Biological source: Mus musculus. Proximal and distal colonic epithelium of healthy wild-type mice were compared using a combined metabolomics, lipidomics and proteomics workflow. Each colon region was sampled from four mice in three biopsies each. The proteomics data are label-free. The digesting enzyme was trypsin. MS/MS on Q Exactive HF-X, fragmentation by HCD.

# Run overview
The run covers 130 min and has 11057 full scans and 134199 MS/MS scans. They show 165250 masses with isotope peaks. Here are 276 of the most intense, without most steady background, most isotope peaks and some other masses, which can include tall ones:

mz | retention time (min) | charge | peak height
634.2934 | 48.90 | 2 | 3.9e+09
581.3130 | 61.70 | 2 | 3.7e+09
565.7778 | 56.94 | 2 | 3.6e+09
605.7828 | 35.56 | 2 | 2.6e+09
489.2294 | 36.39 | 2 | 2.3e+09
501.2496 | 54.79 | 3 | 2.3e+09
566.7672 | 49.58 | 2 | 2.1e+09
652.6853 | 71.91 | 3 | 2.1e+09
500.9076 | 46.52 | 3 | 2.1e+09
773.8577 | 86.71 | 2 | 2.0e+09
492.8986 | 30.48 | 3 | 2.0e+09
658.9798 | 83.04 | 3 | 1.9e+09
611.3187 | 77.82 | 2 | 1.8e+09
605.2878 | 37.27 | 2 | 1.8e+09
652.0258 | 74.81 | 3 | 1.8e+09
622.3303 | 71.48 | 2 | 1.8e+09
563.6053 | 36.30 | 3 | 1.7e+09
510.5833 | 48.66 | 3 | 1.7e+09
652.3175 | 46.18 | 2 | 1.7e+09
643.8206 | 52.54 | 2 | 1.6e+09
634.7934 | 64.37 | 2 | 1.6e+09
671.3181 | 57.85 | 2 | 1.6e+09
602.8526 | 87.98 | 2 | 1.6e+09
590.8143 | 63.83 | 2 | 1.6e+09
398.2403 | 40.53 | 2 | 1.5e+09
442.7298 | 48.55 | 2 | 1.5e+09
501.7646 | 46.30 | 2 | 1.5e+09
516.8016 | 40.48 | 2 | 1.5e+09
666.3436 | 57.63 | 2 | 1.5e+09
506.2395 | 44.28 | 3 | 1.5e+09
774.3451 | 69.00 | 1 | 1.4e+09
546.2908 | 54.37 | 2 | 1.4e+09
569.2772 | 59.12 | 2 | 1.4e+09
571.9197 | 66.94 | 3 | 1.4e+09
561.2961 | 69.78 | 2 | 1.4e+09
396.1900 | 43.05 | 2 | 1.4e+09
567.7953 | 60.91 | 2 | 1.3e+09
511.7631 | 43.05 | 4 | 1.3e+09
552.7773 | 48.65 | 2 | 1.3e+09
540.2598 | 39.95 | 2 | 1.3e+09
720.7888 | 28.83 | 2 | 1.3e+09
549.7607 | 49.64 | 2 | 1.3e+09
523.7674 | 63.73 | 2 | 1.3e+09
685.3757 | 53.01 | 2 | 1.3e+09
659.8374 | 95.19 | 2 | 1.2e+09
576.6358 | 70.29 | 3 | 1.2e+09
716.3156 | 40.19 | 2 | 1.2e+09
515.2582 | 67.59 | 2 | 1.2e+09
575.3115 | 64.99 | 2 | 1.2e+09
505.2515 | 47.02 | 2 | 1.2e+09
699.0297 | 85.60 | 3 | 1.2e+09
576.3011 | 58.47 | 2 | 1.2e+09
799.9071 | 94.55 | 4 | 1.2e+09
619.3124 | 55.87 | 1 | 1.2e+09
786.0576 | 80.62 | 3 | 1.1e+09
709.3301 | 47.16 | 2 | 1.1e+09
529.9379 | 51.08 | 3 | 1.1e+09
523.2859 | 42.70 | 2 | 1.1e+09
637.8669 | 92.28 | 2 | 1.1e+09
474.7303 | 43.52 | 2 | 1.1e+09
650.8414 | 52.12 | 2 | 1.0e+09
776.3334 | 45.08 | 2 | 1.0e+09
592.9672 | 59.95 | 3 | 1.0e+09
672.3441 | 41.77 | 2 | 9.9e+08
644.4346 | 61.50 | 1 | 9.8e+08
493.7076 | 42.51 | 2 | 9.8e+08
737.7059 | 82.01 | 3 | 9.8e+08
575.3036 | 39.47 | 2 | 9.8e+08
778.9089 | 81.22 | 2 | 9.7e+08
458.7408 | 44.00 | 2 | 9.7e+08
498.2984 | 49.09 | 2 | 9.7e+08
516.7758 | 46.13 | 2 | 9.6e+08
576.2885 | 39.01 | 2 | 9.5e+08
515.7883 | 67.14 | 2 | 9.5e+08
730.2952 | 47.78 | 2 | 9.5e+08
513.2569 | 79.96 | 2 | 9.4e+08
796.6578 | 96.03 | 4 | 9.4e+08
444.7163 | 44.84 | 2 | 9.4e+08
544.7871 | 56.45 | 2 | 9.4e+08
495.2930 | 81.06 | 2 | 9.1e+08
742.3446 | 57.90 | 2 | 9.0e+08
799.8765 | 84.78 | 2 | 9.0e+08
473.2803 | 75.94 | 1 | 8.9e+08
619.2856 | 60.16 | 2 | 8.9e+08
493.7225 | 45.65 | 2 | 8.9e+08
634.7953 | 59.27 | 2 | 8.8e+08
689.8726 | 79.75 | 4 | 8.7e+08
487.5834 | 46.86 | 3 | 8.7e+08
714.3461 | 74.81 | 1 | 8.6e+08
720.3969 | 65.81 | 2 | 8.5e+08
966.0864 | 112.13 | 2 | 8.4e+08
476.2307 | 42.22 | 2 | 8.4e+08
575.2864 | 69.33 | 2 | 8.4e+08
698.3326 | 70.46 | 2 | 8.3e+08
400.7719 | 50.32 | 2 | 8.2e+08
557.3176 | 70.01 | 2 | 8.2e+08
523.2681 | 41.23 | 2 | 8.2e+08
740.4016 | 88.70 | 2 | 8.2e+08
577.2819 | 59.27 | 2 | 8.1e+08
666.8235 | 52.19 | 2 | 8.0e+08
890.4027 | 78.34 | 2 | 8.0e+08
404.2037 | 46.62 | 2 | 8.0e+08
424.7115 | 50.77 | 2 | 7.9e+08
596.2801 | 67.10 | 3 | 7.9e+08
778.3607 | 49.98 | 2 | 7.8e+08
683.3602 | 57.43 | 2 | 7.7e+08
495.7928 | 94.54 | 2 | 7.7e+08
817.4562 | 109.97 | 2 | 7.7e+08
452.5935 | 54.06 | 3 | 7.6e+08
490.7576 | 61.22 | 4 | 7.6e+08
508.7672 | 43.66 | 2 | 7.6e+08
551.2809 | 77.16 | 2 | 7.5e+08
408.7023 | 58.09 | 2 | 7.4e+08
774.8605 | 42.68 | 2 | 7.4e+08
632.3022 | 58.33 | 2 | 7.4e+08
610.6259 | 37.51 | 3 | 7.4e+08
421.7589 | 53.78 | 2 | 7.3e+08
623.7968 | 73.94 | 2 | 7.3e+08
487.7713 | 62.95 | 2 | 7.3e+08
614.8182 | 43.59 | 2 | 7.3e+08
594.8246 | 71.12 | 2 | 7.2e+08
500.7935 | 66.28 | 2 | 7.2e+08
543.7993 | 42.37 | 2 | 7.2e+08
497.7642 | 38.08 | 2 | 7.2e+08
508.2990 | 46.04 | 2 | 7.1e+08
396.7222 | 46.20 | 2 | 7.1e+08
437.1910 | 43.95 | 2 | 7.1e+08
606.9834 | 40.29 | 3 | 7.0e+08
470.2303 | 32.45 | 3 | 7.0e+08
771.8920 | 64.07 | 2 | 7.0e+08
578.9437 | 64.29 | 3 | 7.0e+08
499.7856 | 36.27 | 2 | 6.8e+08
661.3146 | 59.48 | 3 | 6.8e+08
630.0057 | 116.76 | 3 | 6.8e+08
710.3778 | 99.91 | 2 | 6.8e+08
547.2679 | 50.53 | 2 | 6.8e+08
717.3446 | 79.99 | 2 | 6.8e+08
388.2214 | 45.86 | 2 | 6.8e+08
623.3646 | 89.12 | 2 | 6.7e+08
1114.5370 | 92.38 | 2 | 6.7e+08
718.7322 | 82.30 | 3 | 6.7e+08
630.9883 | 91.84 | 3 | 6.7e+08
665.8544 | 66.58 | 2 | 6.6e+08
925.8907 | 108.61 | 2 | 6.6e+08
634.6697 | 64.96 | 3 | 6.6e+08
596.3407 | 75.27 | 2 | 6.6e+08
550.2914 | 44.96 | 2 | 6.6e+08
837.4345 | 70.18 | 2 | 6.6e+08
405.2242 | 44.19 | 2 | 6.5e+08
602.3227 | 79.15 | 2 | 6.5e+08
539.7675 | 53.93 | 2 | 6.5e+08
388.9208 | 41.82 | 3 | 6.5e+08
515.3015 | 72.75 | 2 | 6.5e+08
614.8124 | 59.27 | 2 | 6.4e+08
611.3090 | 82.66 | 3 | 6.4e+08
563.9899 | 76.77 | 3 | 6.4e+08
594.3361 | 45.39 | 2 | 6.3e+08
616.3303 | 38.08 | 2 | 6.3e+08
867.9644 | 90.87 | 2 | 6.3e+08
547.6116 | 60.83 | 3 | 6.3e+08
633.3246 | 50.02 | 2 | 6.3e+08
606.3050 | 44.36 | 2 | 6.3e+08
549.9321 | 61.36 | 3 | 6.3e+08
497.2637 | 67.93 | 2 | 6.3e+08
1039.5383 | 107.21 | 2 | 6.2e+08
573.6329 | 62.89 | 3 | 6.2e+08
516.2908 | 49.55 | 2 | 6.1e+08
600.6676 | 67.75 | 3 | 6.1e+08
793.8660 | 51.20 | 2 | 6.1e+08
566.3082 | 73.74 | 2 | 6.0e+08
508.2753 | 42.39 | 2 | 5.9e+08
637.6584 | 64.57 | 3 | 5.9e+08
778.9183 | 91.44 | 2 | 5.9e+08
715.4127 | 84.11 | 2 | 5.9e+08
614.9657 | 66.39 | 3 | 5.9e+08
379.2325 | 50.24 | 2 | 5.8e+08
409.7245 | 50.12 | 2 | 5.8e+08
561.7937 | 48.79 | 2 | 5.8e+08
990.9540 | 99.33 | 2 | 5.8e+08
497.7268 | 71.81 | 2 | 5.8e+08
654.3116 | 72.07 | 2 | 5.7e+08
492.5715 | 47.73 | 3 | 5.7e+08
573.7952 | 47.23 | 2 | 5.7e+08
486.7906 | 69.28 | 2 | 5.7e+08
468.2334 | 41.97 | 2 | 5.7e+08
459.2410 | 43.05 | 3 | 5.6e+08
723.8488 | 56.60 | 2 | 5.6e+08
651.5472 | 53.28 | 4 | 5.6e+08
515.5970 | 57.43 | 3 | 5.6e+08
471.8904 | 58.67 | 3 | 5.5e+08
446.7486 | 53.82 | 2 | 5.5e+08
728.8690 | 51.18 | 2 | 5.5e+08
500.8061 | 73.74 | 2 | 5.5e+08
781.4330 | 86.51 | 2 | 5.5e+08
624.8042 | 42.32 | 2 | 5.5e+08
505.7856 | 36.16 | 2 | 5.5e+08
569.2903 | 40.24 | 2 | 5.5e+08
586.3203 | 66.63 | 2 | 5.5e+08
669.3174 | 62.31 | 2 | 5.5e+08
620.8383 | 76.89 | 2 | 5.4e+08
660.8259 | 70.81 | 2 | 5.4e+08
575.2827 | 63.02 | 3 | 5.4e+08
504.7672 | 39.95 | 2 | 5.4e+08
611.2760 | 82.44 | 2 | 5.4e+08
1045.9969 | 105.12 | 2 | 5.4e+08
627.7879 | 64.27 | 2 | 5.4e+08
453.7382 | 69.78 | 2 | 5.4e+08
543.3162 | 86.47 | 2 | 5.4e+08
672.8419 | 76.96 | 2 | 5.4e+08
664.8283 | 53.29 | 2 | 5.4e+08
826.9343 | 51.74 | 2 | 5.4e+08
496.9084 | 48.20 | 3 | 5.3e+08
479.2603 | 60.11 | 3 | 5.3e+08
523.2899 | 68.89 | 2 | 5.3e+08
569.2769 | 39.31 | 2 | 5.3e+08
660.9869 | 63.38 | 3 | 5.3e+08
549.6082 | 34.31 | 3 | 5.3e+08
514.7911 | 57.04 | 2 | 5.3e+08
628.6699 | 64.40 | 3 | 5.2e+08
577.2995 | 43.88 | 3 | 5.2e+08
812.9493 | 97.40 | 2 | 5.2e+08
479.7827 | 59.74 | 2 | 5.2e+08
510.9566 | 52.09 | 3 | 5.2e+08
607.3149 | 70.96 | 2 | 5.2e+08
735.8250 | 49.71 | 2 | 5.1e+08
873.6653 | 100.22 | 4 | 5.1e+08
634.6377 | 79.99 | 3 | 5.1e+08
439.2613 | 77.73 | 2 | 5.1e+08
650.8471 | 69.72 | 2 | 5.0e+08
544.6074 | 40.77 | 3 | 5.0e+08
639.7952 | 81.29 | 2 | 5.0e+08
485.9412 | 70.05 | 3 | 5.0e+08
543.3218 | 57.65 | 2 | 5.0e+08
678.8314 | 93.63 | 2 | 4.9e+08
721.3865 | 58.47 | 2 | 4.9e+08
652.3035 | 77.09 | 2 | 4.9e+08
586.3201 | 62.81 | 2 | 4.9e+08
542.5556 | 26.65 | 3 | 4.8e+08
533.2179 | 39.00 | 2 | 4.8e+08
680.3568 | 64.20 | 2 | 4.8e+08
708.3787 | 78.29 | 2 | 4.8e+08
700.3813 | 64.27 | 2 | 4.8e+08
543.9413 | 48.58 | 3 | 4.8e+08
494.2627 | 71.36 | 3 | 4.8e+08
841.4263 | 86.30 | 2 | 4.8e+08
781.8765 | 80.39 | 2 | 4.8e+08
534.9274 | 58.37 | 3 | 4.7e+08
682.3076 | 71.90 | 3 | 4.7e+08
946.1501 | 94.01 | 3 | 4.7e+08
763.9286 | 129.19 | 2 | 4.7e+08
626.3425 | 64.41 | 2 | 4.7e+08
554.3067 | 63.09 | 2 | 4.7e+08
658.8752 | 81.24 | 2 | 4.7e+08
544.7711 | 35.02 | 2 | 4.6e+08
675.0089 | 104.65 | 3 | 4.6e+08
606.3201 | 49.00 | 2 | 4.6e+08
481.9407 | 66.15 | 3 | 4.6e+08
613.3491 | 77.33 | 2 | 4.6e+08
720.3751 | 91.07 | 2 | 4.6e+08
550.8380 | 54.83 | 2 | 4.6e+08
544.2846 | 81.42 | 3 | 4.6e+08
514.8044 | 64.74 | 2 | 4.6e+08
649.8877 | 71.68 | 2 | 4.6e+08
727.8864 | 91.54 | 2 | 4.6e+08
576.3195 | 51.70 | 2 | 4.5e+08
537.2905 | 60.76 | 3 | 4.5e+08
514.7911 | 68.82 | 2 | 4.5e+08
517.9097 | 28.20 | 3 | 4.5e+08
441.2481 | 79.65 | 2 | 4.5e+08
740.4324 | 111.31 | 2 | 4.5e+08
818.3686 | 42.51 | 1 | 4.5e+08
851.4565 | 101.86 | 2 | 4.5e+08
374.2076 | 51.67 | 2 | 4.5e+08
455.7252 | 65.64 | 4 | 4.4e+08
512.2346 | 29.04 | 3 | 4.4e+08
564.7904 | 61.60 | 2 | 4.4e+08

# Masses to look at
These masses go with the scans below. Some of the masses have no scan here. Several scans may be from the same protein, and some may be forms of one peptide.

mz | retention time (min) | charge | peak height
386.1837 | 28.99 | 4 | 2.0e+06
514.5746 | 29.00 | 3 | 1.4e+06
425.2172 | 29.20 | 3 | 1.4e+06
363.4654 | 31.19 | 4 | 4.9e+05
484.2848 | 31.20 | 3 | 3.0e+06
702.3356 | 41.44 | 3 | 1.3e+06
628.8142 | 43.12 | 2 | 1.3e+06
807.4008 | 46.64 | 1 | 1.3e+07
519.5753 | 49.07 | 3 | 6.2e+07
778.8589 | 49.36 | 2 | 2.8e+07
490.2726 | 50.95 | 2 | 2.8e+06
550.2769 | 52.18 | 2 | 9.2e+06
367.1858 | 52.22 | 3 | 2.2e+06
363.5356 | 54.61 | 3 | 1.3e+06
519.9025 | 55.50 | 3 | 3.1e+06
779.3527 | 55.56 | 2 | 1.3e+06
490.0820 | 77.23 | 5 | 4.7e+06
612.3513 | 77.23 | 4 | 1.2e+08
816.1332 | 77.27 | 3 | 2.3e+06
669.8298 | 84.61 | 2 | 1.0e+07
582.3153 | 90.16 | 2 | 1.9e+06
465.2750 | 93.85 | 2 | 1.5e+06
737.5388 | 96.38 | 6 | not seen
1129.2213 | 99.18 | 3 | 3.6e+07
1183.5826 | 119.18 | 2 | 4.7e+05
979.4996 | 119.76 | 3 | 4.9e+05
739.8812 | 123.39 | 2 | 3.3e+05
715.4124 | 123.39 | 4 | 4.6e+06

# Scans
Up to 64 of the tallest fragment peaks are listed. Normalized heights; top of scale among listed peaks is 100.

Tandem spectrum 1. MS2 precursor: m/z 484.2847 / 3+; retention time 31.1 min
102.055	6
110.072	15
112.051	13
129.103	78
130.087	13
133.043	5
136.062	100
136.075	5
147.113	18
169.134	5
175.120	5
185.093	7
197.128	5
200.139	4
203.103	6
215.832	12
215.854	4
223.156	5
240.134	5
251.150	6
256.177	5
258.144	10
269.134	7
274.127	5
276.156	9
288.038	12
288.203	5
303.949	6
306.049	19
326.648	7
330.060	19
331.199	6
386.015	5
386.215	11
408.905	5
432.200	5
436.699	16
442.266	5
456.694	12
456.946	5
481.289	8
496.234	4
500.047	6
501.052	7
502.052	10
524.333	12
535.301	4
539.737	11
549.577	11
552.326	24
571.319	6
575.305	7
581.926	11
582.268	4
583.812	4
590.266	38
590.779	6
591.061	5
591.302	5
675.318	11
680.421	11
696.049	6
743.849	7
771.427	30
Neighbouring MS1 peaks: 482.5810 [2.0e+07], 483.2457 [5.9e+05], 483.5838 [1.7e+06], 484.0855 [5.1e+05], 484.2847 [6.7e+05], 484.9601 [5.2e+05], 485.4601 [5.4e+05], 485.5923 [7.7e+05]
Marked peaks: y1 +K at 147.113; y2 +E at 276.156; y3++ +E at 203.103; y5 +AV at 575.305; y7 +PV at 771.427; y7++ at 386.215; b2 +RV at 256.177; b4 +PQ at 481.289; b5 +A at 552.326; b6 +K at 680.421; y1-H2O at 129.103; y1-NH3 at 130.087; y2-H2O at 258.144; b5-NH3 at 535.301; a5 at 524.333; immonium E at 102.055
Best hit: RVPQAKPVAVEEK (prob. 0.99)
From: Coiled-coil domain-containing protein 12 (Ccdc12, Q8R344)

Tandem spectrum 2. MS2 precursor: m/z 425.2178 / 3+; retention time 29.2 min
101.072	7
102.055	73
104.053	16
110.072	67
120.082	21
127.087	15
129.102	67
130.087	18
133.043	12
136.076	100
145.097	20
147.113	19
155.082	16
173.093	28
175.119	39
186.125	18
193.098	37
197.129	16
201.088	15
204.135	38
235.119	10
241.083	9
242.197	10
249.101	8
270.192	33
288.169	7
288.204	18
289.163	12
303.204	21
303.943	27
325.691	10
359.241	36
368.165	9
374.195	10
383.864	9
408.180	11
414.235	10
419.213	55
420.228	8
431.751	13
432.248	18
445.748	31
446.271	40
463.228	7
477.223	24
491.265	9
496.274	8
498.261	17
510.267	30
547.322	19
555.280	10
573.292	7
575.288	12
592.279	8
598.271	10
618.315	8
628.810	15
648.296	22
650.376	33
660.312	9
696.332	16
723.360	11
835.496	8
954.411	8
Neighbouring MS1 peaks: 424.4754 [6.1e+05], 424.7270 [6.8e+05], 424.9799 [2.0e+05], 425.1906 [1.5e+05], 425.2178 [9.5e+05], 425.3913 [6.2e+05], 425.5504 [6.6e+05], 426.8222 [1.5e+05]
Marked peaks: y1 +K at 147.113; y2 +G at 204.135; y3 +V at 303.204; y4 +E at 432.248; y6 +GE at 618.315; y10++ at 573.292; y1-H2O at 129.102; y1-NH3 at 130.087; y2-H2O at 186.125; y4-H2O at 414.235; b4-NH3 at 510.267; b6-NH3 at 696.332; b8-NH3 at 954.411; b8-H2O++ at 477.223; a1 at 101.072; prec-H2O+++ at 419.213; immonium E at 102.055
Best hit: QLREEGEEVGK (prob. 0.99)
From: Coiled-coil domain-containing protein 12 (Ccdc12, Q8R344)

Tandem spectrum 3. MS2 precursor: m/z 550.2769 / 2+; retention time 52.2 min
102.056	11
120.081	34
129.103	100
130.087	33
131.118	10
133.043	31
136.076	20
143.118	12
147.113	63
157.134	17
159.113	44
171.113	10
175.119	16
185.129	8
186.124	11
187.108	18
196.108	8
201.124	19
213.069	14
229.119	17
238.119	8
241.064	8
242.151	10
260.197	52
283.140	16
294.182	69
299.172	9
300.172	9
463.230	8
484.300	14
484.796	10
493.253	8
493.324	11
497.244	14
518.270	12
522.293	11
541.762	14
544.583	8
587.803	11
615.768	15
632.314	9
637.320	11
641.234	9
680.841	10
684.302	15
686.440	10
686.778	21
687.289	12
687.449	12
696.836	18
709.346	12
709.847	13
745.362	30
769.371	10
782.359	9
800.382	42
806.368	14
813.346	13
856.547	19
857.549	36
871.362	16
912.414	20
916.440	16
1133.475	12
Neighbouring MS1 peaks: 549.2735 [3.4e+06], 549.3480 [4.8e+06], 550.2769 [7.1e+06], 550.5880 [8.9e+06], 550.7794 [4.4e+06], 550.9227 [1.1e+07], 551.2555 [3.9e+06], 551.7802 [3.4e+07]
Marked peaks: y1 +K at 147.113; y2 +F at 294.182; y4 +LD at 522.293; y5 +D at 637.320; y6 +Y at 800.382; y8++ +GK at 493.253; b4 at 463.230; b7 +DLD at 806.368; y1-H2O at 129.103; y1-NH3 at 130.087; b3-NH3 at 283.140; prec-NH3++ at 541.762; immonium F at 120.081; immonium Y at 136.076
Best hit: NGKYDLDFK (prob. 0.99)
From: Beta-enolase (Eno3, P21550)

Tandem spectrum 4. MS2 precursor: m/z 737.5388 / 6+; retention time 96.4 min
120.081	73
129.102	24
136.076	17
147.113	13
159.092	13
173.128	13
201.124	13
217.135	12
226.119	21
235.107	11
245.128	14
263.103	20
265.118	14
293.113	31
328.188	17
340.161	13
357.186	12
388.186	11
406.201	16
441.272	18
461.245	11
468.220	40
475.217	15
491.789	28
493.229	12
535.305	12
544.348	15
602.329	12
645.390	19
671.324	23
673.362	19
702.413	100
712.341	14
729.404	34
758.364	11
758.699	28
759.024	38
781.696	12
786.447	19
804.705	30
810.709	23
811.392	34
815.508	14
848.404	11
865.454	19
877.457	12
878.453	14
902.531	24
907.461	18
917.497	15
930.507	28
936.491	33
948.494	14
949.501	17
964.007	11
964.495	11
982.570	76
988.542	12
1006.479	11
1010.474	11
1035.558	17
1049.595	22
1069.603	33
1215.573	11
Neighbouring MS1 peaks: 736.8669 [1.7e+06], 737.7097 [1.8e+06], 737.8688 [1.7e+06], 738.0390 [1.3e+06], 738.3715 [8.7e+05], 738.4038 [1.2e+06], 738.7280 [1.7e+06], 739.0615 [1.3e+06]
Marked peaks: y1 +K at 147.113; y5 at 544.348; y6 +T at 645.390; y7 +G at 702.413; y8 +L at 815.508; y9 +S at 902.531; y10 +F at 1049.595; y17++ at 930.507; b18++ at 1006.479; b18+++ at 671.324; b20+++ +FD at 758.699; y1-H2O at 129.102; b22-H2O++ at 1215.573; int DVL at 328.188; int PQN at 340.161; int PQNQ at 468.220; int PQNQPF at 712.341; immonium F at 120.081; immonium Y at 136.076
Best hit: KGDVLHMHYTGKLEDGTEFDSSLPQNQPFVFSLGTGQVIK (prob. 0.90)
From: Peptidyl-prolyl cis-trans isomerase FKBP2 (Fkbp2, P45878)
Probably co-isolated: EYLSPVLADLAQR [z=2] - b2 at 293.113; b3 at 406.201; b4 at 493.229; y5 at 602.329; y6 at 673.362; y7 at 786.447; y9 at 982.570; y10 at 1069.603

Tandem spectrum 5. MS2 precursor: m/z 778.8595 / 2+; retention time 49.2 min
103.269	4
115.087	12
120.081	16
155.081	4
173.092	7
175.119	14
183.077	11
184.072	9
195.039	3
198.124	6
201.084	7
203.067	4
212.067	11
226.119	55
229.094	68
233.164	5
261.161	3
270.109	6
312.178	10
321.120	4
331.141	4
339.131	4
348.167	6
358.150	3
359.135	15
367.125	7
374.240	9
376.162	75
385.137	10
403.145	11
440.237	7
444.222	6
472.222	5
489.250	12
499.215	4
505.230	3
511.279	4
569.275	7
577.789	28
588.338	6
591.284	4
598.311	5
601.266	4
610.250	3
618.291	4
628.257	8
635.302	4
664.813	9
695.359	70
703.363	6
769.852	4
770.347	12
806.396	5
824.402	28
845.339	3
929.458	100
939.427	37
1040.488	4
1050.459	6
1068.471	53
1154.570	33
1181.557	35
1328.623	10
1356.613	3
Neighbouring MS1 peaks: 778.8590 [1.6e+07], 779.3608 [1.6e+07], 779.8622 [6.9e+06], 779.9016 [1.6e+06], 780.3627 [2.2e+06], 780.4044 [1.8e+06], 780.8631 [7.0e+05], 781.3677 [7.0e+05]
Marked peaks: y1 +R at 175.119; y2 +H at 312.178; y3 +Q at 440.237; y4 +A at 511.279; y5 +S at 598.311; y6 +P at 695.359; y7 +E at 824.402; y8 +D at 939.427; y9 +E at 1068.471; y10 +L at 1181.557; y10++ at 591.284; y11 +F at 1328.623; y11++ at 664.813; b2 +NN at 229.094; b3 +F at 376.162; b4 +L at 489.250; b5 +E at 618.291; y7-H2O at 806.396; y9-H2O at 1050.459; b2-NH3 at 212.067; b3-H2O at 358.150; b3-NH3 at 359.135; b4-NH3 at 472.222; b5-NH3 at 601.266; b7-NH3 at 845.339; a3 at 348.167; prec-H2O++ at 769.852; prec-NH3++ at 770.347; int FL-CO at 233.164; int FL at 261.161; int FLED at 505.230; immonium F at 120.081
Best hit: NNFLEDEPSAQHR (prob. 0.99)
From: Kallikrein-1 (Klk1, P15947)

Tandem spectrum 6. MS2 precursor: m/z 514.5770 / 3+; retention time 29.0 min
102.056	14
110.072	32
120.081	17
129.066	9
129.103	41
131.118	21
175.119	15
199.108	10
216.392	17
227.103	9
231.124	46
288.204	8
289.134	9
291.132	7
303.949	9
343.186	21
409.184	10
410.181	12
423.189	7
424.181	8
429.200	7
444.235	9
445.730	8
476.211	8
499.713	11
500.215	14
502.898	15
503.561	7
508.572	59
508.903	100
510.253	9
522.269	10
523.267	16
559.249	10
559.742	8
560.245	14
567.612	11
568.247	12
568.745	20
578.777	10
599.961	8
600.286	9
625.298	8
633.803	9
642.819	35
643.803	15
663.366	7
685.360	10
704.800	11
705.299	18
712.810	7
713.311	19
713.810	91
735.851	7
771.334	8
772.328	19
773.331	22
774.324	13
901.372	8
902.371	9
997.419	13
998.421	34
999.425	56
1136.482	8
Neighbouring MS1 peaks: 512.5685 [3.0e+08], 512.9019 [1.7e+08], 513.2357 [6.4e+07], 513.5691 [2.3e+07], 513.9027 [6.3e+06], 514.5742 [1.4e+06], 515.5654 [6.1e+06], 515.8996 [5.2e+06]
Marked peaks: y1 +R at 175.119; y2 +I at 288.204; y7++ at 445.730; y8++ +E at 510.253; y9++ +H at 578.777; prec-H2O+++ at 508.572; prec-NH3+++ at 508.903; immonium E at 102.056; immonium H at 110.072
Best hit: QQEHEMERDAIR (prob. 0.90)
From: Large ribosomal subunit protein mL40 (Mrpl40, Q9Z2Q5)

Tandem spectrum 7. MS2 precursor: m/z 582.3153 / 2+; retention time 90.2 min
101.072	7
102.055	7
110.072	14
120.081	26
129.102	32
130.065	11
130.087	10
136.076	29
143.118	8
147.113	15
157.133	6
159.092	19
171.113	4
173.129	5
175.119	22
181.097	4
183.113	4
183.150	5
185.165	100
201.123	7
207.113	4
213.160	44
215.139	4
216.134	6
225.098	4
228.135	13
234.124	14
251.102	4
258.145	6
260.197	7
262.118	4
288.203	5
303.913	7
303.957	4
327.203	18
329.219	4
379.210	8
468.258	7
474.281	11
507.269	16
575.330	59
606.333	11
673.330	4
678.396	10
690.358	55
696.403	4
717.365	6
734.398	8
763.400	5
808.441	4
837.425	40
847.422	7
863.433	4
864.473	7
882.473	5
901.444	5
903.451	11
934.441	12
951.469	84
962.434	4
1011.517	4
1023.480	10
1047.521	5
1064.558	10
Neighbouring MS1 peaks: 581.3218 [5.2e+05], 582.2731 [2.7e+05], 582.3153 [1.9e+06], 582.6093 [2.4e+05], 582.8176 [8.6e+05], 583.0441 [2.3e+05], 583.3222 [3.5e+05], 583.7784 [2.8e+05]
Marked peaks: y1 +R at 175.119; y2 +I at 288.203; y3 +W at 474.281; y4 +T at 575.330; y6 +FN(deam) at 837.425; y7 +N at 951.469; y8 +L at 1064.558; b2 +VL at 213.160; b3 +N at 327.203; y7-NH3 at 934.441; y8-NH3 at 1047.521; a2 at 185.165; int LN at 228.135; int NF-CO at 234.124; int NF at 262.118; immonium F at 120.081; immonium W at 159.092
Best hit: VLNFN(deam)TWIR (prob. 0.99)
From: Kallikrein-1 (Klk1, P15947)

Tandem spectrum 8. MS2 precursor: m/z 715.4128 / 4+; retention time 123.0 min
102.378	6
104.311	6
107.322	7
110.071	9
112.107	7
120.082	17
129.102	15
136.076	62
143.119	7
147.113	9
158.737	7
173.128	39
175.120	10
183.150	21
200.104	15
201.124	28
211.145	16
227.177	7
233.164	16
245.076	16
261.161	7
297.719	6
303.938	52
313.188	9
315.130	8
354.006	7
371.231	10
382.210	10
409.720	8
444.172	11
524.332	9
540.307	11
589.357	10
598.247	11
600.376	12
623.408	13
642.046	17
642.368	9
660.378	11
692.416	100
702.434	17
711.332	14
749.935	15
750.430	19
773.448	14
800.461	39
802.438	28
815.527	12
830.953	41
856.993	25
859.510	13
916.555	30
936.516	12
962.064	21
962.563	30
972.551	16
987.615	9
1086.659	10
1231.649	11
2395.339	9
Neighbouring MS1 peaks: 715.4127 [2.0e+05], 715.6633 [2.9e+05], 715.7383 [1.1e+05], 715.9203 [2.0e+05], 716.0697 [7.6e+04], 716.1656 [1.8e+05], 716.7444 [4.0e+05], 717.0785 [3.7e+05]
Marked peaks: y1 +R at 175.120; y4 +HLV at 524.332; y5 +V at 623.408; y7 +HV at 859.510; y9 +NL at 1086.659; y10++ +L at 600.376; y12++ +PS at 692.416; y13++ +D at 749.935; y14++ +T at 800.461; y15++ +L at 856.993; y17++ +PL at 962.064; b2 +FL at 261.161; b6 at 660.378; b7 +L at 773.448; b8 +Y at 936.516; b6-H2O at 642.368; a2 at 233.164; int LS-CO at 173.128; int PL-CO at 183.150; int QA at 200.104; int LS at 201.124; int PL at 211.145; int LL at 227.177; int LQA at 313.188; int PLLTD at 540.307; immonium H at 110.071; immonium F at 120.082; immonium Y at 136.076; y17++ M+1 at 962.563
Best hit: FLSLQALYPLLTDPSLNLHVVHLVR (prob. 0.99)
From: Carbohydrate sulfotransferase 4 (Chst4, Q9R1I1)

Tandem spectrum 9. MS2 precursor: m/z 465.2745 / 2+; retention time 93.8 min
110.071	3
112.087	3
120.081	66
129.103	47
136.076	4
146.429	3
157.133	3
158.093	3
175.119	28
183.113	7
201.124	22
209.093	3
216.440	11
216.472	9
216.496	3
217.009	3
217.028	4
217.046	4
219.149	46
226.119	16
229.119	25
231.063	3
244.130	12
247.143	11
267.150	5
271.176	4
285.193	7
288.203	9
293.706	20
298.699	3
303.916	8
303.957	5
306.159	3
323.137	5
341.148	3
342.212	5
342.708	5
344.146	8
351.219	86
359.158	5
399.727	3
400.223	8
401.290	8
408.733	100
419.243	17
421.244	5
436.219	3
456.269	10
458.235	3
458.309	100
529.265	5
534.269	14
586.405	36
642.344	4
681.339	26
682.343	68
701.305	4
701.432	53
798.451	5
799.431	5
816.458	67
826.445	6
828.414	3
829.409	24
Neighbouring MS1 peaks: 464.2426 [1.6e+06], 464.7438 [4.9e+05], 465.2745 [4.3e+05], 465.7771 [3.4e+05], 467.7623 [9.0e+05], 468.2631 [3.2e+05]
Marked peaks: y1 +R at 175.119; y2 +L at 288.203; y3 +I at 401.290; y4 +G at 458.309; y5 +K at 586.405; y5++ at 293.706; y6 +D at 701.432; y6++ at 351.219; y7 +D at 816.458; y7++ at 408.733; b2 +ID at 229.119; b3 +D at 344.146; b5 +KG at 529.265; b6 +I at 642.344; y1-NH3 at 158.093; y2-NH3 at 271.176; y5-NH3++ at 285.193; y6-H2O++ at 342.212; y6-NH3++ at 342.708; y7-H2O at 798.451; y7-NH3 at 799.431; y7-H2O++ at 399.727; y7-NH3++ at 400.223; a2 at 201.124; prec-H2O++ at 456.269; int DD at 231.063; int DK at 244.130; int DDK at 359.158; immonium R-NH3 at 112.087
Best hit: IDDKGILR (prob. 0.99)
From: Peroxiredoxin-1 (Prdx1, P35700)

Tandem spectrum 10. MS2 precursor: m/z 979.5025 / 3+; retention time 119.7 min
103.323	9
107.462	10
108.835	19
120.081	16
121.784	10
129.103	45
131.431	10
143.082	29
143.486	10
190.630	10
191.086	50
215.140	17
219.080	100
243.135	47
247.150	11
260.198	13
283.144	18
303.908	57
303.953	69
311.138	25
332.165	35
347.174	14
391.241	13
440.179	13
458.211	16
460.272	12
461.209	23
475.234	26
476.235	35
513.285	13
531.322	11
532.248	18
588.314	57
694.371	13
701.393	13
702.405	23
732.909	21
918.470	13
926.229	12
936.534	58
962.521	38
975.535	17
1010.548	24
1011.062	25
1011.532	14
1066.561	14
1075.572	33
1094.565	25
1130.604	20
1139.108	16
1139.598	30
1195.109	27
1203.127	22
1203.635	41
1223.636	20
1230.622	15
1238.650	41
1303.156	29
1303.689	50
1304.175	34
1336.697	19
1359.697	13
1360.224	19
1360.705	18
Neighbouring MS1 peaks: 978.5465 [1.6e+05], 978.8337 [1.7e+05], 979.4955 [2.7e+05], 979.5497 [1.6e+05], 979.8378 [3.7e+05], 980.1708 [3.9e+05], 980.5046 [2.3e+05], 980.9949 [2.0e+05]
Marked peaks: y2 +IK at 260.198; y4 +EA at 460.272; y5 +A at 531.322; y6 +Y at 694.371; y10 at 1094.565; y11 +E at 1223.636; y12 +L at 1336.697; y13++ +K at 732.909; y16++ +EEL at 918.470; y18++ +AL at 1010.548; y20++ +QE at 1139.108; y21++ +Q at 1203.127; y22++ +A at 1238.650; y23++ +E at 1303.156; y24++ +L at 1359.697; b2 +SM at 219.080; b3 +L at 332.165; b4 +E at 461.209; b5 +A at 532.248; y1-H2O at 129.103; y19-NH3++ at 1066.561; y20-NH3++ at 1130.604; a2 at 191.086; y21++ M+1 at 1203.635
Best hit: SMLEAQQEALEELKLESAELYAEAIK (prob. 0.99)
From: Large ribosomal subunit protein mL40 (Mrpl40, Q9Z2Q5)

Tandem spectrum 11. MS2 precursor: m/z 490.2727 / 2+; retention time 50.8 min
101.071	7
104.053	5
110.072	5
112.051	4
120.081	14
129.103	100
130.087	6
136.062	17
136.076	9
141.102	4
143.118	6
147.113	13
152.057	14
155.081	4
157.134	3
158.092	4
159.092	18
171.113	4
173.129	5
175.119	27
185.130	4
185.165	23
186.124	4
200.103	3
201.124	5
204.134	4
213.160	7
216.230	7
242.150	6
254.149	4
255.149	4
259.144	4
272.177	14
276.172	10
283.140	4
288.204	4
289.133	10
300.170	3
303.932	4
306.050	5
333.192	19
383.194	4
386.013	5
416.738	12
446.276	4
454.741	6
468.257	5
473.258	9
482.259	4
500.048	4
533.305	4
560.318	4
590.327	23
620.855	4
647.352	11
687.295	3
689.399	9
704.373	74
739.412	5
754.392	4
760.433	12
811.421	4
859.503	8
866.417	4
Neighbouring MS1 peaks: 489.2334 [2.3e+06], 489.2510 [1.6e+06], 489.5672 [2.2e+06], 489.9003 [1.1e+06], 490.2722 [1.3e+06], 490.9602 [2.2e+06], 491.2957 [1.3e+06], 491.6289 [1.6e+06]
Marked peaks: y1 +R at 175.119; y5 at 647.352; y6 +G at 704.373; y7++ +K at 416.738; b2 +FK at 276.172; b3 +G at 333.192; y1-NH3 at 158.092; b2-NH3 at 259.144; immonium F at 120.081
Best hit: FKGPEFVR (prob. 0.55)
From: Serrate RNA effector molecule homolog (Srrt, Q99MR6), if the peptide is right
Probably co-isolated: VLQATVVAVGSGGKGK [z=3] - y1 at 147.113; y2 at 204.134; b2 at 213.160; y5 at 446.276; y6 at 533.305; y7 at 590.327; y8 at 689.399; y9 at 760.433; y10 at 859.503

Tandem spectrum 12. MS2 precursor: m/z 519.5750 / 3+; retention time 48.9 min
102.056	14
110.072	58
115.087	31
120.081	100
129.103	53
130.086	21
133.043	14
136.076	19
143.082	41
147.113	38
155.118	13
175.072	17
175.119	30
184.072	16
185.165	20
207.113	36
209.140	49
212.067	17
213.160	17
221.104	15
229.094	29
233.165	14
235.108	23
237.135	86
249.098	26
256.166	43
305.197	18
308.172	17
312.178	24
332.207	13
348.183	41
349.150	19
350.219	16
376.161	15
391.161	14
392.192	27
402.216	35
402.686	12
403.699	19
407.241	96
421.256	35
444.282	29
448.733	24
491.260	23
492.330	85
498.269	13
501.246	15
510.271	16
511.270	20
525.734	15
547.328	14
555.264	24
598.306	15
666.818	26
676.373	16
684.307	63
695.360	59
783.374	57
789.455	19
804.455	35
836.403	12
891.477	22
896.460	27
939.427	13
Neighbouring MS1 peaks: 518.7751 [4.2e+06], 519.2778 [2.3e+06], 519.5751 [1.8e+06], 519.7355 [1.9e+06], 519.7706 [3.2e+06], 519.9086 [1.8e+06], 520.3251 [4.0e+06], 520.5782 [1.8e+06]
The same neutral mass as scan 5, at another charge and at about the same time. Recurring here: scan 5's b2, b3, y1, y2, y4, y5, y6 and y8.
Marked peaks: y1 +R at 175.119; y2 +H at 312.178; y4 +AQ at 511.270; y5 +S at 598.306; y6 +P at 695.360; y6++ at 348.183; y8 +DE at 939.427; b2 +NN at 229.094; b3 +F at 376.161; y7-H2O++ at 403.699; y9-H2O++ at 525.734; b2-NH3 at 212.067; immonium E at 102.056; immonium H at 110.072; immonium F at 120.081
Best hit: NNFLEDEPSAQHR (prob. 0.99)
From: Kallikrein-1 (Klk1, P15947)

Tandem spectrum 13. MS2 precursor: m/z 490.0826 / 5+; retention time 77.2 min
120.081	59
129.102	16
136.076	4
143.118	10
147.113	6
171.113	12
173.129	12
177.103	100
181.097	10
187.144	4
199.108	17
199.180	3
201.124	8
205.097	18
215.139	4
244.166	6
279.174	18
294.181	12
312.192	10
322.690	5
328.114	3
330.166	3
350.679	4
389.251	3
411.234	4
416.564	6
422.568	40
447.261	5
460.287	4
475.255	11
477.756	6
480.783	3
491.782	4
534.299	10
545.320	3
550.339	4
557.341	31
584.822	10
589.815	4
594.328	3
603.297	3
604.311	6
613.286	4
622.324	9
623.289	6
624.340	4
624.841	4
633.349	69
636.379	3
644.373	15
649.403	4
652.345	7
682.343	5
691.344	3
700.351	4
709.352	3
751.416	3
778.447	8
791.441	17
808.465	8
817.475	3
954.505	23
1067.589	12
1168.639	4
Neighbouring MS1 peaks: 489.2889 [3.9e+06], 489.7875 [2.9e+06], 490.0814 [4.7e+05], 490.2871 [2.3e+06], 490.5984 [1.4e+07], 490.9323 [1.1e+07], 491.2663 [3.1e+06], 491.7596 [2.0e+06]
Marked peaks: y1 +K at 147.113; y2 +P at 244.166; y5 +TEE at 603.297; y6 +P at 700.351; y6++ at 350.679; b9++ at 491.782; b15++ at 817.475; b15+++ at 545.320; y1-H2O at 129.102; y6-H2O at 682.343; y11-H2O++ at 624.841
Best hit: LKKPADITDVVKPIDLPTEEPK (prob. 0.90)
From: Kallikrein-1 (Klk1, P15947) (or a close relative)
Probably co-isolated: GFPTIYFSPANKK [z=3] - b2 at 205.097; y3 at 389.251; y4 at 460.287; y5 at 557.341; y6 at 644.373; y7 at 791.441; y8 at 954.505; y9 at 1067.589; y10 at 1168.639

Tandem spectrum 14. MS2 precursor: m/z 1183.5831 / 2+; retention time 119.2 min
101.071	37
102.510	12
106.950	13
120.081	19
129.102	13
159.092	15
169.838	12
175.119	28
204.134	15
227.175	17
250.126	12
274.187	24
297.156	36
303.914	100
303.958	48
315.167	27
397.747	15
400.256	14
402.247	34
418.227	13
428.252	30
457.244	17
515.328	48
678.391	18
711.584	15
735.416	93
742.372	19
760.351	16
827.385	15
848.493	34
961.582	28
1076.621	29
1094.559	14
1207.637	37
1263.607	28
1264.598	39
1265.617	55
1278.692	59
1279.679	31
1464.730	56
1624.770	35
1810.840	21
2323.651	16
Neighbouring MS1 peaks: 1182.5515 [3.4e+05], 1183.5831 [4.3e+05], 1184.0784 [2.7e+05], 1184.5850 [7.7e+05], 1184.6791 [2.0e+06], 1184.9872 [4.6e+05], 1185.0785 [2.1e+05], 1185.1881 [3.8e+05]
Marked peaks: y1 +R at 175.119; y2 +V at 274.187; y3 +Q at 402.247; y4 +L at 515.328; y5 +Y at 678.391; y6 +G at 735.416; y7 +L at 848.493; y8 +L at 961.582; y9 +D at 1076.621; y10 +M at 1207.637; y11 +A at 1278.692; y13 +GE at 1464.730; y14 +C(cam) at 1624.770; y16 +DA at 1810.840; b3 +VSQ at 315.167; b4 +L at 428.252; b7 +QDA at 742.372; b3-H2O at 297.156; a4 at 400.256; int LL at 227.175; immonium Q at 101.071
Best hit: VSQLQDAC(cam)GEAMDLLGYLQVR (prob. 0.99)
From: Carbohydrate sulfotransferase 4 (Chst4, Q9R1I1)

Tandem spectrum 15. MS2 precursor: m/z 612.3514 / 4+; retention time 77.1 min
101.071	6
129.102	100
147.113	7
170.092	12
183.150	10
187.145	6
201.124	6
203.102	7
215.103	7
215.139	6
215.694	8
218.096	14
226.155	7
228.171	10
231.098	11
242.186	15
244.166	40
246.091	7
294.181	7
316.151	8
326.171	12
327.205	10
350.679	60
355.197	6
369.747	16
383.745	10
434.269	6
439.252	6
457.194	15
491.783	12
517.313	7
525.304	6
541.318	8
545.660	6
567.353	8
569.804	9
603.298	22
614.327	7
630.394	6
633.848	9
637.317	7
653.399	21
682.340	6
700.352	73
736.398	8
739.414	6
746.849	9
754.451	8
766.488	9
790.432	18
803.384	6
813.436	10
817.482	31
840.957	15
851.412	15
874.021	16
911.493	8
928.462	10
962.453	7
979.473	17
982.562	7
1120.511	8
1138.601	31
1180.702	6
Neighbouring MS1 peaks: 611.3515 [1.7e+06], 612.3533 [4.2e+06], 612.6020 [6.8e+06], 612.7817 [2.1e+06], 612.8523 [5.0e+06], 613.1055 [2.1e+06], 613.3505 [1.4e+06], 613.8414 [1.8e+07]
Same neutral mass as scan 13, in a different charge state and at about the same time. Recurring here: that scan's b9++, b15++, y1, y2, y5, y6 and y6++.
Marked peaks: y1 +K at 147.113; y2 +P at 244.166; y5 +TEE at 603.298; y6 +P at 700.352; y6++ at 350.679; y7 +L at 813.436; y8 +D at 928.462; y10 +PI at 1138.601; y10++ at 569.804; y11++ +K at 633.848; y14++ +DVV at 790.432; y15++ +T at 840.957; b2 +LK at 242.186; b6 at 653.399; b6++ at 327.205; b7 +I at 766.488; b7++ at 383.745; b8++ +T at 434.269; b9 +D at 982.562; b9++ at 491.783; b10++ +V at 541.318; b11 +V at 1180.702; b15++ at 817.482; b16++ +L at 874.021; y1-H2O at 129.102; y2-H2O at 226.155; y3-H2O at 355.197; y6-H2O at 682.340; int IT-CO at 187.145; int TE-CO at 203.102; int DV at 215.103; int IT at 215.139; int VK at 228.171; int TE at 231.098; int TDV at 316.151; int PID at 326.171; int PTEE at 457.194
Best hit: LKKPADITDVVKPIDLPTEEPK (prob. 0.99)
From: Kallikrein-1 (Klk1, P15947) (or a close relative)

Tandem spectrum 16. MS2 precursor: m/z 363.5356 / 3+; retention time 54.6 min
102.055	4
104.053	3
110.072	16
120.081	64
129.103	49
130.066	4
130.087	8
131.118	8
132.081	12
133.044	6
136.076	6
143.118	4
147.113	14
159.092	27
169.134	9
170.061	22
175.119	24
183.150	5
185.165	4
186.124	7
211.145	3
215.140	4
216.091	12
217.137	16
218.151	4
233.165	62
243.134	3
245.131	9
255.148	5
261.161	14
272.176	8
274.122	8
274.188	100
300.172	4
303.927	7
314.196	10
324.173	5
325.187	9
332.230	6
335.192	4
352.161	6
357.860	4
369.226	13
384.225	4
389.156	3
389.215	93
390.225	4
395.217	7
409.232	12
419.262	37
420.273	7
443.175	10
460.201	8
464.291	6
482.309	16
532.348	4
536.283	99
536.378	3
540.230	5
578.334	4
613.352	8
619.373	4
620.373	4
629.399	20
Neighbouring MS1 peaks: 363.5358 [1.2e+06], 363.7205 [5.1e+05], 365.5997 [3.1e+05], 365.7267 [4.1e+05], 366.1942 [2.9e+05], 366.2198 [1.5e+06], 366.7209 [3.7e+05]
Marked peaks: y1 +K at 147.113; y3 +GK at 332.230; y4 +S at 419.262; y5 +L at 532.348; y6 +P at 629.399; y7++ +C(cam) at 395.217; b2 +WL at 300.172; b3 +C(cam) at 460.201; y1-H2O at 129.103; y1-NH3 at 130.087; a2 at 272.176; prec-NH3+++ at 357.860; immonium C(cam) at 133.044; immonium W at 159.092
Best hit: WLC(cam)PLSGKK (prob. 0.99)
From: Serrate RNA effector molecule homolog (Srrt, Q99MR6)

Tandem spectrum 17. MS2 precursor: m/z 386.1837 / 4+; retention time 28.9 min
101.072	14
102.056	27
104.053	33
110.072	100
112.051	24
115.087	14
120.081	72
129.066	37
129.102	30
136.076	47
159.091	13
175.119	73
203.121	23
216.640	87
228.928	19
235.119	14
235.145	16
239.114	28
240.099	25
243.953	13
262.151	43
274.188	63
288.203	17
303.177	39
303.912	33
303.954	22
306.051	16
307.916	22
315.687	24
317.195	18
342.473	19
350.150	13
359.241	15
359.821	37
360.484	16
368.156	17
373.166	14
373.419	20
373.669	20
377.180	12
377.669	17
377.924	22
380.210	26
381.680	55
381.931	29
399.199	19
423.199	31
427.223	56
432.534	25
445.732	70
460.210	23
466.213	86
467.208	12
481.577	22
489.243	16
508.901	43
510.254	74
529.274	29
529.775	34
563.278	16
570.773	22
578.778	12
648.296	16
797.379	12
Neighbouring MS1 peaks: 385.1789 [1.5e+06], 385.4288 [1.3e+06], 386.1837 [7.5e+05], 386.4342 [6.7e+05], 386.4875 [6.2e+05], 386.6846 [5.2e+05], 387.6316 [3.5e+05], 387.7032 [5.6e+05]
The same neutral mass as scan 6, in a different charge state and at about the same time. Shared peaks include scan 6's y1, y2, y7++, y8++ and y9++.
Marked peaks: y1 +R at 175.119; y2 +I at 288.203; y3 +A at 359.241; y5++ +RD at 315.687; y6++ +E at 380.210; y7++ +M at 445.732; y8++ +E at 510.254; y9++ +H at 578.778; b2-H2O at 239.114; b2-NH3 at 240.099; b3-H2O at 368.156; a1 at 101.072; prec-H2O++++ at 381.680; prec-NH3++++ at 381.931; immonium E at 102.056; immonium M at 104.053; immonium H at 110.072
Best hit: QQEHEMERDAIR (prob. 0.99)
From: Large ribosomal subunit protein mL40 (Mrpl40, Q9Z2Q5)

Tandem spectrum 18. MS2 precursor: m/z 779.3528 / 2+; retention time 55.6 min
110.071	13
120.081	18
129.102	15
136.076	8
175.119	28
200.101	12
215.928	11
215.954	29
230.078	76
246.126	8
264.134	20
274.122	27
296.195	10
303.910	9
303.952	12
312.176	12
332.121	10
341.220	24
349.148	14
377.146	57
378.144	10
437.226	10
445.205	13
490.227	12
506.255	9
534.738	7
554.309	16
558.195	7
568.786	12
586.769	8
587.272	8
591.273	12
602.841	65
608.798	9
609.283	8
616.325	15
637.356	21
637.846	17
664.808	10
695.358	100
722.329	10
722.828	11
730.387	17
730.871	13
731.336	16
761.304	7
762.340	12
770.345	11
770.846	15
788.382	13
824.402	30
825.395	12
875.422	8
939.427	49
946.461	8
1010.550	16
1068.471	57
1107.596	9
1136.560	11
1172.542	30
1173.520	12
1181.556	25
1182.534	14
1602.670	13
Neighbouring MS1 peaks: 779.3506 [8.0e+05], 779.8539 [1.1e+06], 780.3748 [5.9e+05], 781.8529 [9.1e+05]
Compared with scan 5, the neutral mass is about 0.99 Da heavier. Recurring here: scan 5's y1, y2, y6, y7, y8, y9, y10 and y11++. Shifted by that mass: that scan's b2 to 230.078, b3 to 377.146, b4 to 490.227.
Marked peaks: y1 +R at 175.119; y2 +H at 312.176; y6 at 695.358; y7 +E at 824.402; y8 +D at 939.427; y9 +E at 1068.471; y9++ at 534.738; y10 +L at 1181.556; y11++ +F at 664.808; y12++ +N(deam) at 722.329; b2 +NN(deam) at 230.078; b3 +F at 377.146; b4 +L at 490.227; a3 at 349.148; prec-H2O++ at 770.345; int AQ at 200.101; immonium H at 110.071; immonium F at 120.081; y12++ M+1 at 722.828; prec-H2O++ M+1 at 770.846
Best hit: NN(deam)FLEDEPSAQHR (prob. 0.90) / N(deam)NFLEDEPSAQHR (prob. 0.05)
From: Kallikrein-1 (Klk1, P15947)

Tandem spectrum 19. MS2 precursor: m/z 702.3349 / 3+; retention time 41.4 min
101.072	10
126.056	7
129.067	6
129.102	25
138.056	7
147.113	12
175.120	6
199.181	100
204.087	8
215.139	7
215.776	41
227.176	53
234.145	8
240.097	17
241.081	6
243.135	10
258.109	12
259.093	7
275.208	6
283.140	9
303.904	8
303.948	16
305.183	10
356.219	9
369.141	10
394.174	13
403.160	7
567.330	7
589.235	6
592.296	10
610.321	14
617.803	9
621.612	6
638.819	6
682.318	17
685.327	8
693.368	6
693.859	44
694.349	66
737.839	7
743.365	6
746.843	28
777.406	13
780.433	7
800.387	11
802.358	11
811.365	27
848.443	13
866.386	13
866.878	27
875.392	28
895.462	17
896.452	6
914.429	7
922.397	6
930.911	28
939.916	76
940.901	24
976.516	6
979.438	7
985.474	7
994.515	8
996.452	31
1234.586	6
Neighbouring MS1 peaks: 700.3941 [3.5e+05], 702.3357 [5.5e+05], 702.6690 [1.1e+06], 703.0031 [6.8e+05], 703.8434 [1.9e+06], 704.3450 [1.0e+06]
Marked peaks: y1 +K at 147.113; y2 +S at 234.145; y3 +A at 305.183; y6 +TGE at 592.296; y8 +GK at 777.406; y9 +A at 848.443; y10 +Q at 976.516; y12 +EE at 1234.586; y12++ at 617.803; y13++ +E at 682.318; y14++ +E at 746.843; y15++ +E at 811.365; y16++ +Q at 875.392; y17++ +E at 939.916; y18++ +L at 996.452; b2 +IL at 227.176; b3 +E at 356.219; y1-H2O at 129.102; y14-H2O++ at 737.839; y15-H2O++ at 802.358; y16-H2O++ at 866.386; y16-NH3++ at 866.878; y17-H2O++ at 930.911; a2 at 199.181; int AG at 129.067; int LE-CO at 215.139; int EQ-H2O at 240.097; int EE-H2O at 241.081; int LE at 243.135; int EQ at 258.109; int EE at 259.093; immonium Q at 101.072
Best hit: ILEQEEEEEQAGKTGEASK (prob. 0.99)
From: Serrate RNA effector molecule homolog (Srrt, Q99MR6)

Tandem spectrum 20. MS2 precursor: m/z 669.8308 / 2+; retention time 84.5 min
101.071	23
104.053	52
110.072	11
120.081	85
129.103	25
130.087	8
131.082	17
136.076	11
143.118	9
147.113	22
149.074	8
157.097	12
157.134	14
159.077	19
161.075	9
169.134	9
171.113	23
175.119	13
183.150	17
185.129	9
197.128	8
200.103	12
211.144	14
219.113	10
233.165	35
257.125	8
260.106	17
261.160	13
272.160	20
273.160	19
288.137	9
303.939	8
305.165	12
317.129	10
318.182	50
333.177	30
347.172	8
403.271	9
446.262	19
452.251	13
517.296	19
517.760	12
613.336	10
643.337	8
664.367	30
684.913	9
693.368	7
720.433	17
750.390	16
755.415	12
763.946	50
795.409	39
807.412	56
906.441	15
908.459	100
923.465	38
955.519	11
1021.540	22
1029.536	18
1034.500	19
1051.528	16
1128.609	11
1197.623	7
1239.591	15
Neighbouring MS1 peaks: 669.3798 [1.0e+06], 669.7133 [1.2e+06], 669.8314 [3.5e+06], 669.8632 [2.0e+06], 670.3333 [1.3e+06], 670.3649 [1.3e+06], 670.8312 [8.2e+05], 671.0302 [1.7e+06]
Marked peaks: y1 +K at 147.113; y3 +GE at 333.177; y4 +L at 446.262; y5 +A at 517.296; y6 +F at 664.367; y7 +M at 795.409; y8 +Q at 923.465; y9 +Q at 1051.528; y11 +GM at 1239.591; b2 +VG at 157.097; b3 +M at 288.137; y1-NH3 at 130.087; y8-NH3 at 906.441; y9-NH3 at 1034.500; a2 at 129.103; int GMQ at 317.129; immonium Q at 101.071; immonium M at 104.053; immonium F at 120.081
Best hit: VGMQQMFALGEK (prob. 0.99)
From: Lysophosphatidic acid phosphatase type 6 (Acp6, Q8BP40)
Probably co-isolated: VAFITGGGSGIGFR [z=2] - b2 at 171.113; y1 at 175.119; b3 at 318.182; y7 at 693.368; y8 at 750.390; y9 at 807.412; y10 at 908.459; y11 at 1021.540

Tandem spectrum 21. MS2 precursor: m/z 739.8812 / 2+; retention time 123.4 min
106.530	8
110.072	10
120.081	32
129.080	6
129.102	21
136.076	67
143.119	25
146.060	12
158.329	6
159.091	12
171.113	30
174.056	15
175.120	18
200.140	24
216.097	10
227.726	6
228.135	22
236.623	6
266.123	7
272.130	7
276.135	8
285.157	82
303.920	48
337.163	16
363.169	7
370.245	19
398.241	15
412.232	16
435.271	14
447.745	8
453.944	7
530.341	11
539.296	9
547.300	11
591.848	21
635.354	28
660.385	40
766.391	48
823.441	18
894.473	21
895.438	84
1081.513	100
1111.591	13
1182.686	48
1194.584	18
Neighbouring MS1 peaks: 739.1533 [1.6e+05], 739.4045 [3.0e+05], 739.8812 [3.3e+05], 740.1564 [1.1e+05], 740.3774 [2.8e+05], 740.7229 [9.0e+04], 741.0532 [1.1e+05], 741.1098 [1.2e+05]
Marked peaks: y1 +R at 175.120; y3 +FL at 435.271; y5 +AE at 635.354; y6 +M at 766.391; y7 +E at 895.438; y8 +W at 1081.513; b2 +GL at 171.113; b3 +N at 285.157; b4 +L at 398.241; a2 at 143.119; a4 at 370.245; int LN-CO at 200.140; int LN at 228.135; immonium F at 120.081; immonium W at 159.091
Best hit: GLNLWEMAEFLR (prob. 0.99)
From: N-acetylglucosamine-1-phosphodiester alpha-N-acetylglucosaminidase (Nagpa, Q8BJ48)

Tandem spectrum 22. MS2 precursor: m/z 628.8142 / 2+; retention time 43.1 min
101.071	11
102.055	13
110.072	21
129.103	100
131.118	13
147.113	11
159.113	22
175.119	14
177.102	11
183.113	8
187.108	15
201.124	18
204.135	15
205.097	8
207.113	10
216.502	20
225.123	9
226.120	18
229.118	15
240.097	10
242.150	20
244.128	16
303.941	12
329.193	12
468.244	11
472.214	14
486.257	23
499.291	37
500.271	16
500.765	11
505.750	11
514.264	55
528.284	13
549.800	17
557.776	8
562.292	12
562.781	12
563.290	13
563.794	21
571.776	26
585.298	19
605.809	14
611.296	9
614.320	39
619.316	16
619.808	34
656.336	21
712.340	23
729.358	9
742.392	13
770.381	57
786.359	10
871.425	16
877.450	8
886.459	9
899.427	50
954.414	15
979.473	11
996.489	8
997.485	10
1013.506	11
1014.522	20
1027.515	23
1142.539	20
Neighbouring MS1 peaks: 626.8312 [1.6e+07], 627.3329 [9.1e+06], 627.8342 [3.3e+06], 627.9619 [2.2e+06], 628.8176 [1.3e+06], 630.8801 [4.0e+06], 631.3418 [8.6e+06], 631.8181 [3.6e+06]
Marked peaks: y1 +K at 147.113; y2 +G at 204.135; b2 +(pyro)-QL at 225.123; b8 at 954.414; y1-H2O at 129.103; y2-NH3 at 187.108; b2-H2O at 207.113; prec-H2O++ at 619.808; immonium Q at 101.071; immonium E at 102.055
Best hit: (pyro)-QLREEGEEVGK (prob. 0.90)
From: Coiled-coil domain-containing protein 12 (Ccdc12, Q8R344)

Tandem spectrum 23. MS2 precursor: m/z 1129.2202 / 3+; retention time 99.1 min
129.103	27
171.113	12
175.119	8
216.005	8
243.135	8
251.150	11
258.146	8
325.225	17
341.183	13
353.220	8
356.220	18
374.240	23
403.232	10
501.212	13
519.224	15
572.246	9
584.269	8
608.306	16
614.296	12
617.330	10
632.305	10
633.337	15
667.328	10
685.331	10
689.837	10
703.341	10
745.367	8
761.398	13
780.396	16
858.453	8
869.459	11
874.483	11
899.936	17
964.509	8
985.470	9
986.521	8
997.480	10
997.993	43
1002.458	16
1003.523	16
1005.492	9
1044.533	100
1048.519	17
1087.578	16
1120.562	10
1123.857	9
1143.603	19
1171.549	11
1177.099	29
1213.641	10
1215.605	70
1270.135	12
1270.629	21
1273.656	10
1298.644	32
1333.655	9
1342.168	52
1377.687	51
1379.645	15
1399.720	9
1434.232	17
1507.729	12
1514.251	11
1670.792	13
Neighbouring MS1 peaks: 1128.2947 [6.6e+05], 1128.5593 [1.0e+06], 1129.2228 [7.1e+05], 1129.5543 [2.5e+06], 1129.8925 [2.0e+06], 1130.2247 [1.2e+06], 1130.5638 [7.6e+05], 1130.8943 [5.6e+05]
Marked peaks: y3 +NLK at 374.240; y5 +C(cam)V at 633.337; y6 +Q at 761.398; y7 +L at 874.483; y8 +E at 1003.523; y10 +PD at 1215.605; y10++ at 608.306; y11++ +Y at 689.837; y12 +E at 1507.729; y13 +Y at 1670.792; y14++ +K at 899.936; y16++ +PV at 997.993; y17++ +T at 1048.519; y20++ +GSI at 1177.099; y21++ +W at 1270.135; y22++ +G at 1298.644; y23++ +S at 1342.168; y24++ +A at 1377.687; y25++ +L at 1434.232; y26++ +C(cam) at 1514.251; b2 +LG at 171.113; b3 +S at 258.146; b5 +TC(cam) at 519.224; b6 +L at 632.305; b7 +A at 703.341; b17++ at 858.453; y1-H2O at 129.103; y12-H2O++ at 745.367; y23-NH3++ at 1333.655; b4-H2O at 341.183; b5-H2O at 501.212; b6-H2O at 614.296; b7-H2O at 685.331; int EL at 243.135; int PVK at 325.225; int KYEY at 584.269; int PVKYE at 617.330; int PVKYEY at 780.396; y21++ M+1 at 1270.629
Best hit: LGSTC(cam)LASGWGSITPVKYEYPDELQC(cam)VNLK (prob. 0.99)
From: Kallikrein-1 (Klk1, P15947)

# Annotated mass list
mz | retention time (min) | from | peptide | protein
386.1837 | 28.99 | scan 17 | QQEHEMERDAIR | Mrpl40
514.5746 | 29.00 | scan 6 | QQEHEMERDAIR | Mrpl40
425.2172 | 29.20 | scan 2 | QLREEGEEVGK | Ccdc12
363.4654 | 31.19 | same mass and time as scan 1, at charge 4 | RVPQAKPVAVEEK | Ccdc12
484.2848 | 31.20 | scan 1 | RVPQAKPVAVEEK | Ccdc12
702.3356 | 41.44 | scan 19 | ILEQEEEEEQAGKTGEASK | Srrt
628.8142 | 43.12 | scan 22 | (pyro)-QLREEGEEVGK | Ccdc12
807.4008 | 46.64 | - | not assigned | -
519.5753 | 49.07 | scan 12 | NNFLEDEPSAQHR | Klk1
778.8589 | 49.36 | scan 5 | NNFLEDEPSAQHR | Klk1
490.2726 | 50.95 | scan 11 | FKGPEFVR (uncertain) | Srrt, if the peptide is right
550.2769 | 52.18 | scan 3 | NGKYDLDFK | Eno3
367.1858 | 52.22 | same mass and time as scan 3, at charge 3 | NGKYDLDFK | Eno3
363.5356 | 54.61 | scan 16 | WLC(cam)PLSGKK | Srrt
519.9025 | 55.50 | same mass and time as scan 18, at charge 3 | NN(deam)FLEDEPSAQHR (site uncertain) | Klk1
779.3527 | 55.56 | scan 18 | NN(deam)FLEDEPSAQHR (site uncertain) | Klk1
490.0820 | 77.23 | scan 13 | LKKPADITDVVKPIDLPTEEPK | Klk1 (or a close relative)
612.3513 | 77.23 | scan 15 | LKKPADITDVVKPIDLPTEEPK | Klk1 (or a close relative)
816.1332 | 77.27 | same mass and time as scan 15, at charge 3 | LKKPADITDVVKPIDLPTEEPK | Klk1 (or a close relative)
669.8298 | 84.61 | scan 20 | VGMQQMFALGEK | Acp6
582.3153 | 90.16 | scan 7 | VLNFN(deam)TWIR | Klk1
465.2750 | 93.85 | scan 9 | IDDKGILR | Prdx1
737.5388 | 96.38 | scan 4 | KGDVLHMHYTGKLEDGTEFDSSLPQNQPFVFSLGTGQVIK | Fkbp2
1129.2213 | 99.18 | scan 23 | LGSTC(cam)LASGWGSITPVKYEYPDELQC(cam)VNLK | Klk1
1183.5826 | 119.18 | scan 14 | VSQLQDAC(cam)GEAMDLLGYLQVR | Chst4
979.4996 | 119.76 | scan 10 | SMLEAQQEALEELKLESAELYAEAIK | Mrpl40
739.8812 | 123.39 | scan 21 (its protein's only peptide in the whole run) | GLNLWEMAEFLR | Nagpa (rests on one peptide)
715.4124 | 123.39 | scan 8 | FLSLQALYPLLTDPSLNLHVVHLVR | Chst4

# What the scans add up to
- Scans 1, 2 and 22: 2 peptides of Coiled-coil domain-containing protein 12 (Ccdc12, Q8R344). These scans cover residues 43-53 and 73-85 of its 166 residues.
- Scans 5, 7, 12, 13, 15, 18 and 23: 4 peptides of Kallikrein-1 (Klk1, P15947). These scans cover residues 78-90, 126-177 and 246-254 of its 261 residues. 1 of the peptides could also come from a close relative.
- Scans 6, 10 and 17: 2 peptides of Large ribosomal subunit protein mL40 (Mrpl40, Q9Z2Q5). These scans cover residues 126-163 of its 206 residues.
- Scans 8 and 14: 2 peptides of Carbohydrate sulfotransferase 4 (Chst4, Q9R1I1). These scans cover residues 180-204 and 342-362 of its 388 residues.
- Scans 16 and 19: 2 peptides of Serrate RNA effector molecule homolog (Srrt, Q99MR6). These scans cover residues 267-285 and 712-720 of its 875 residues. Scan 11 may belong here too.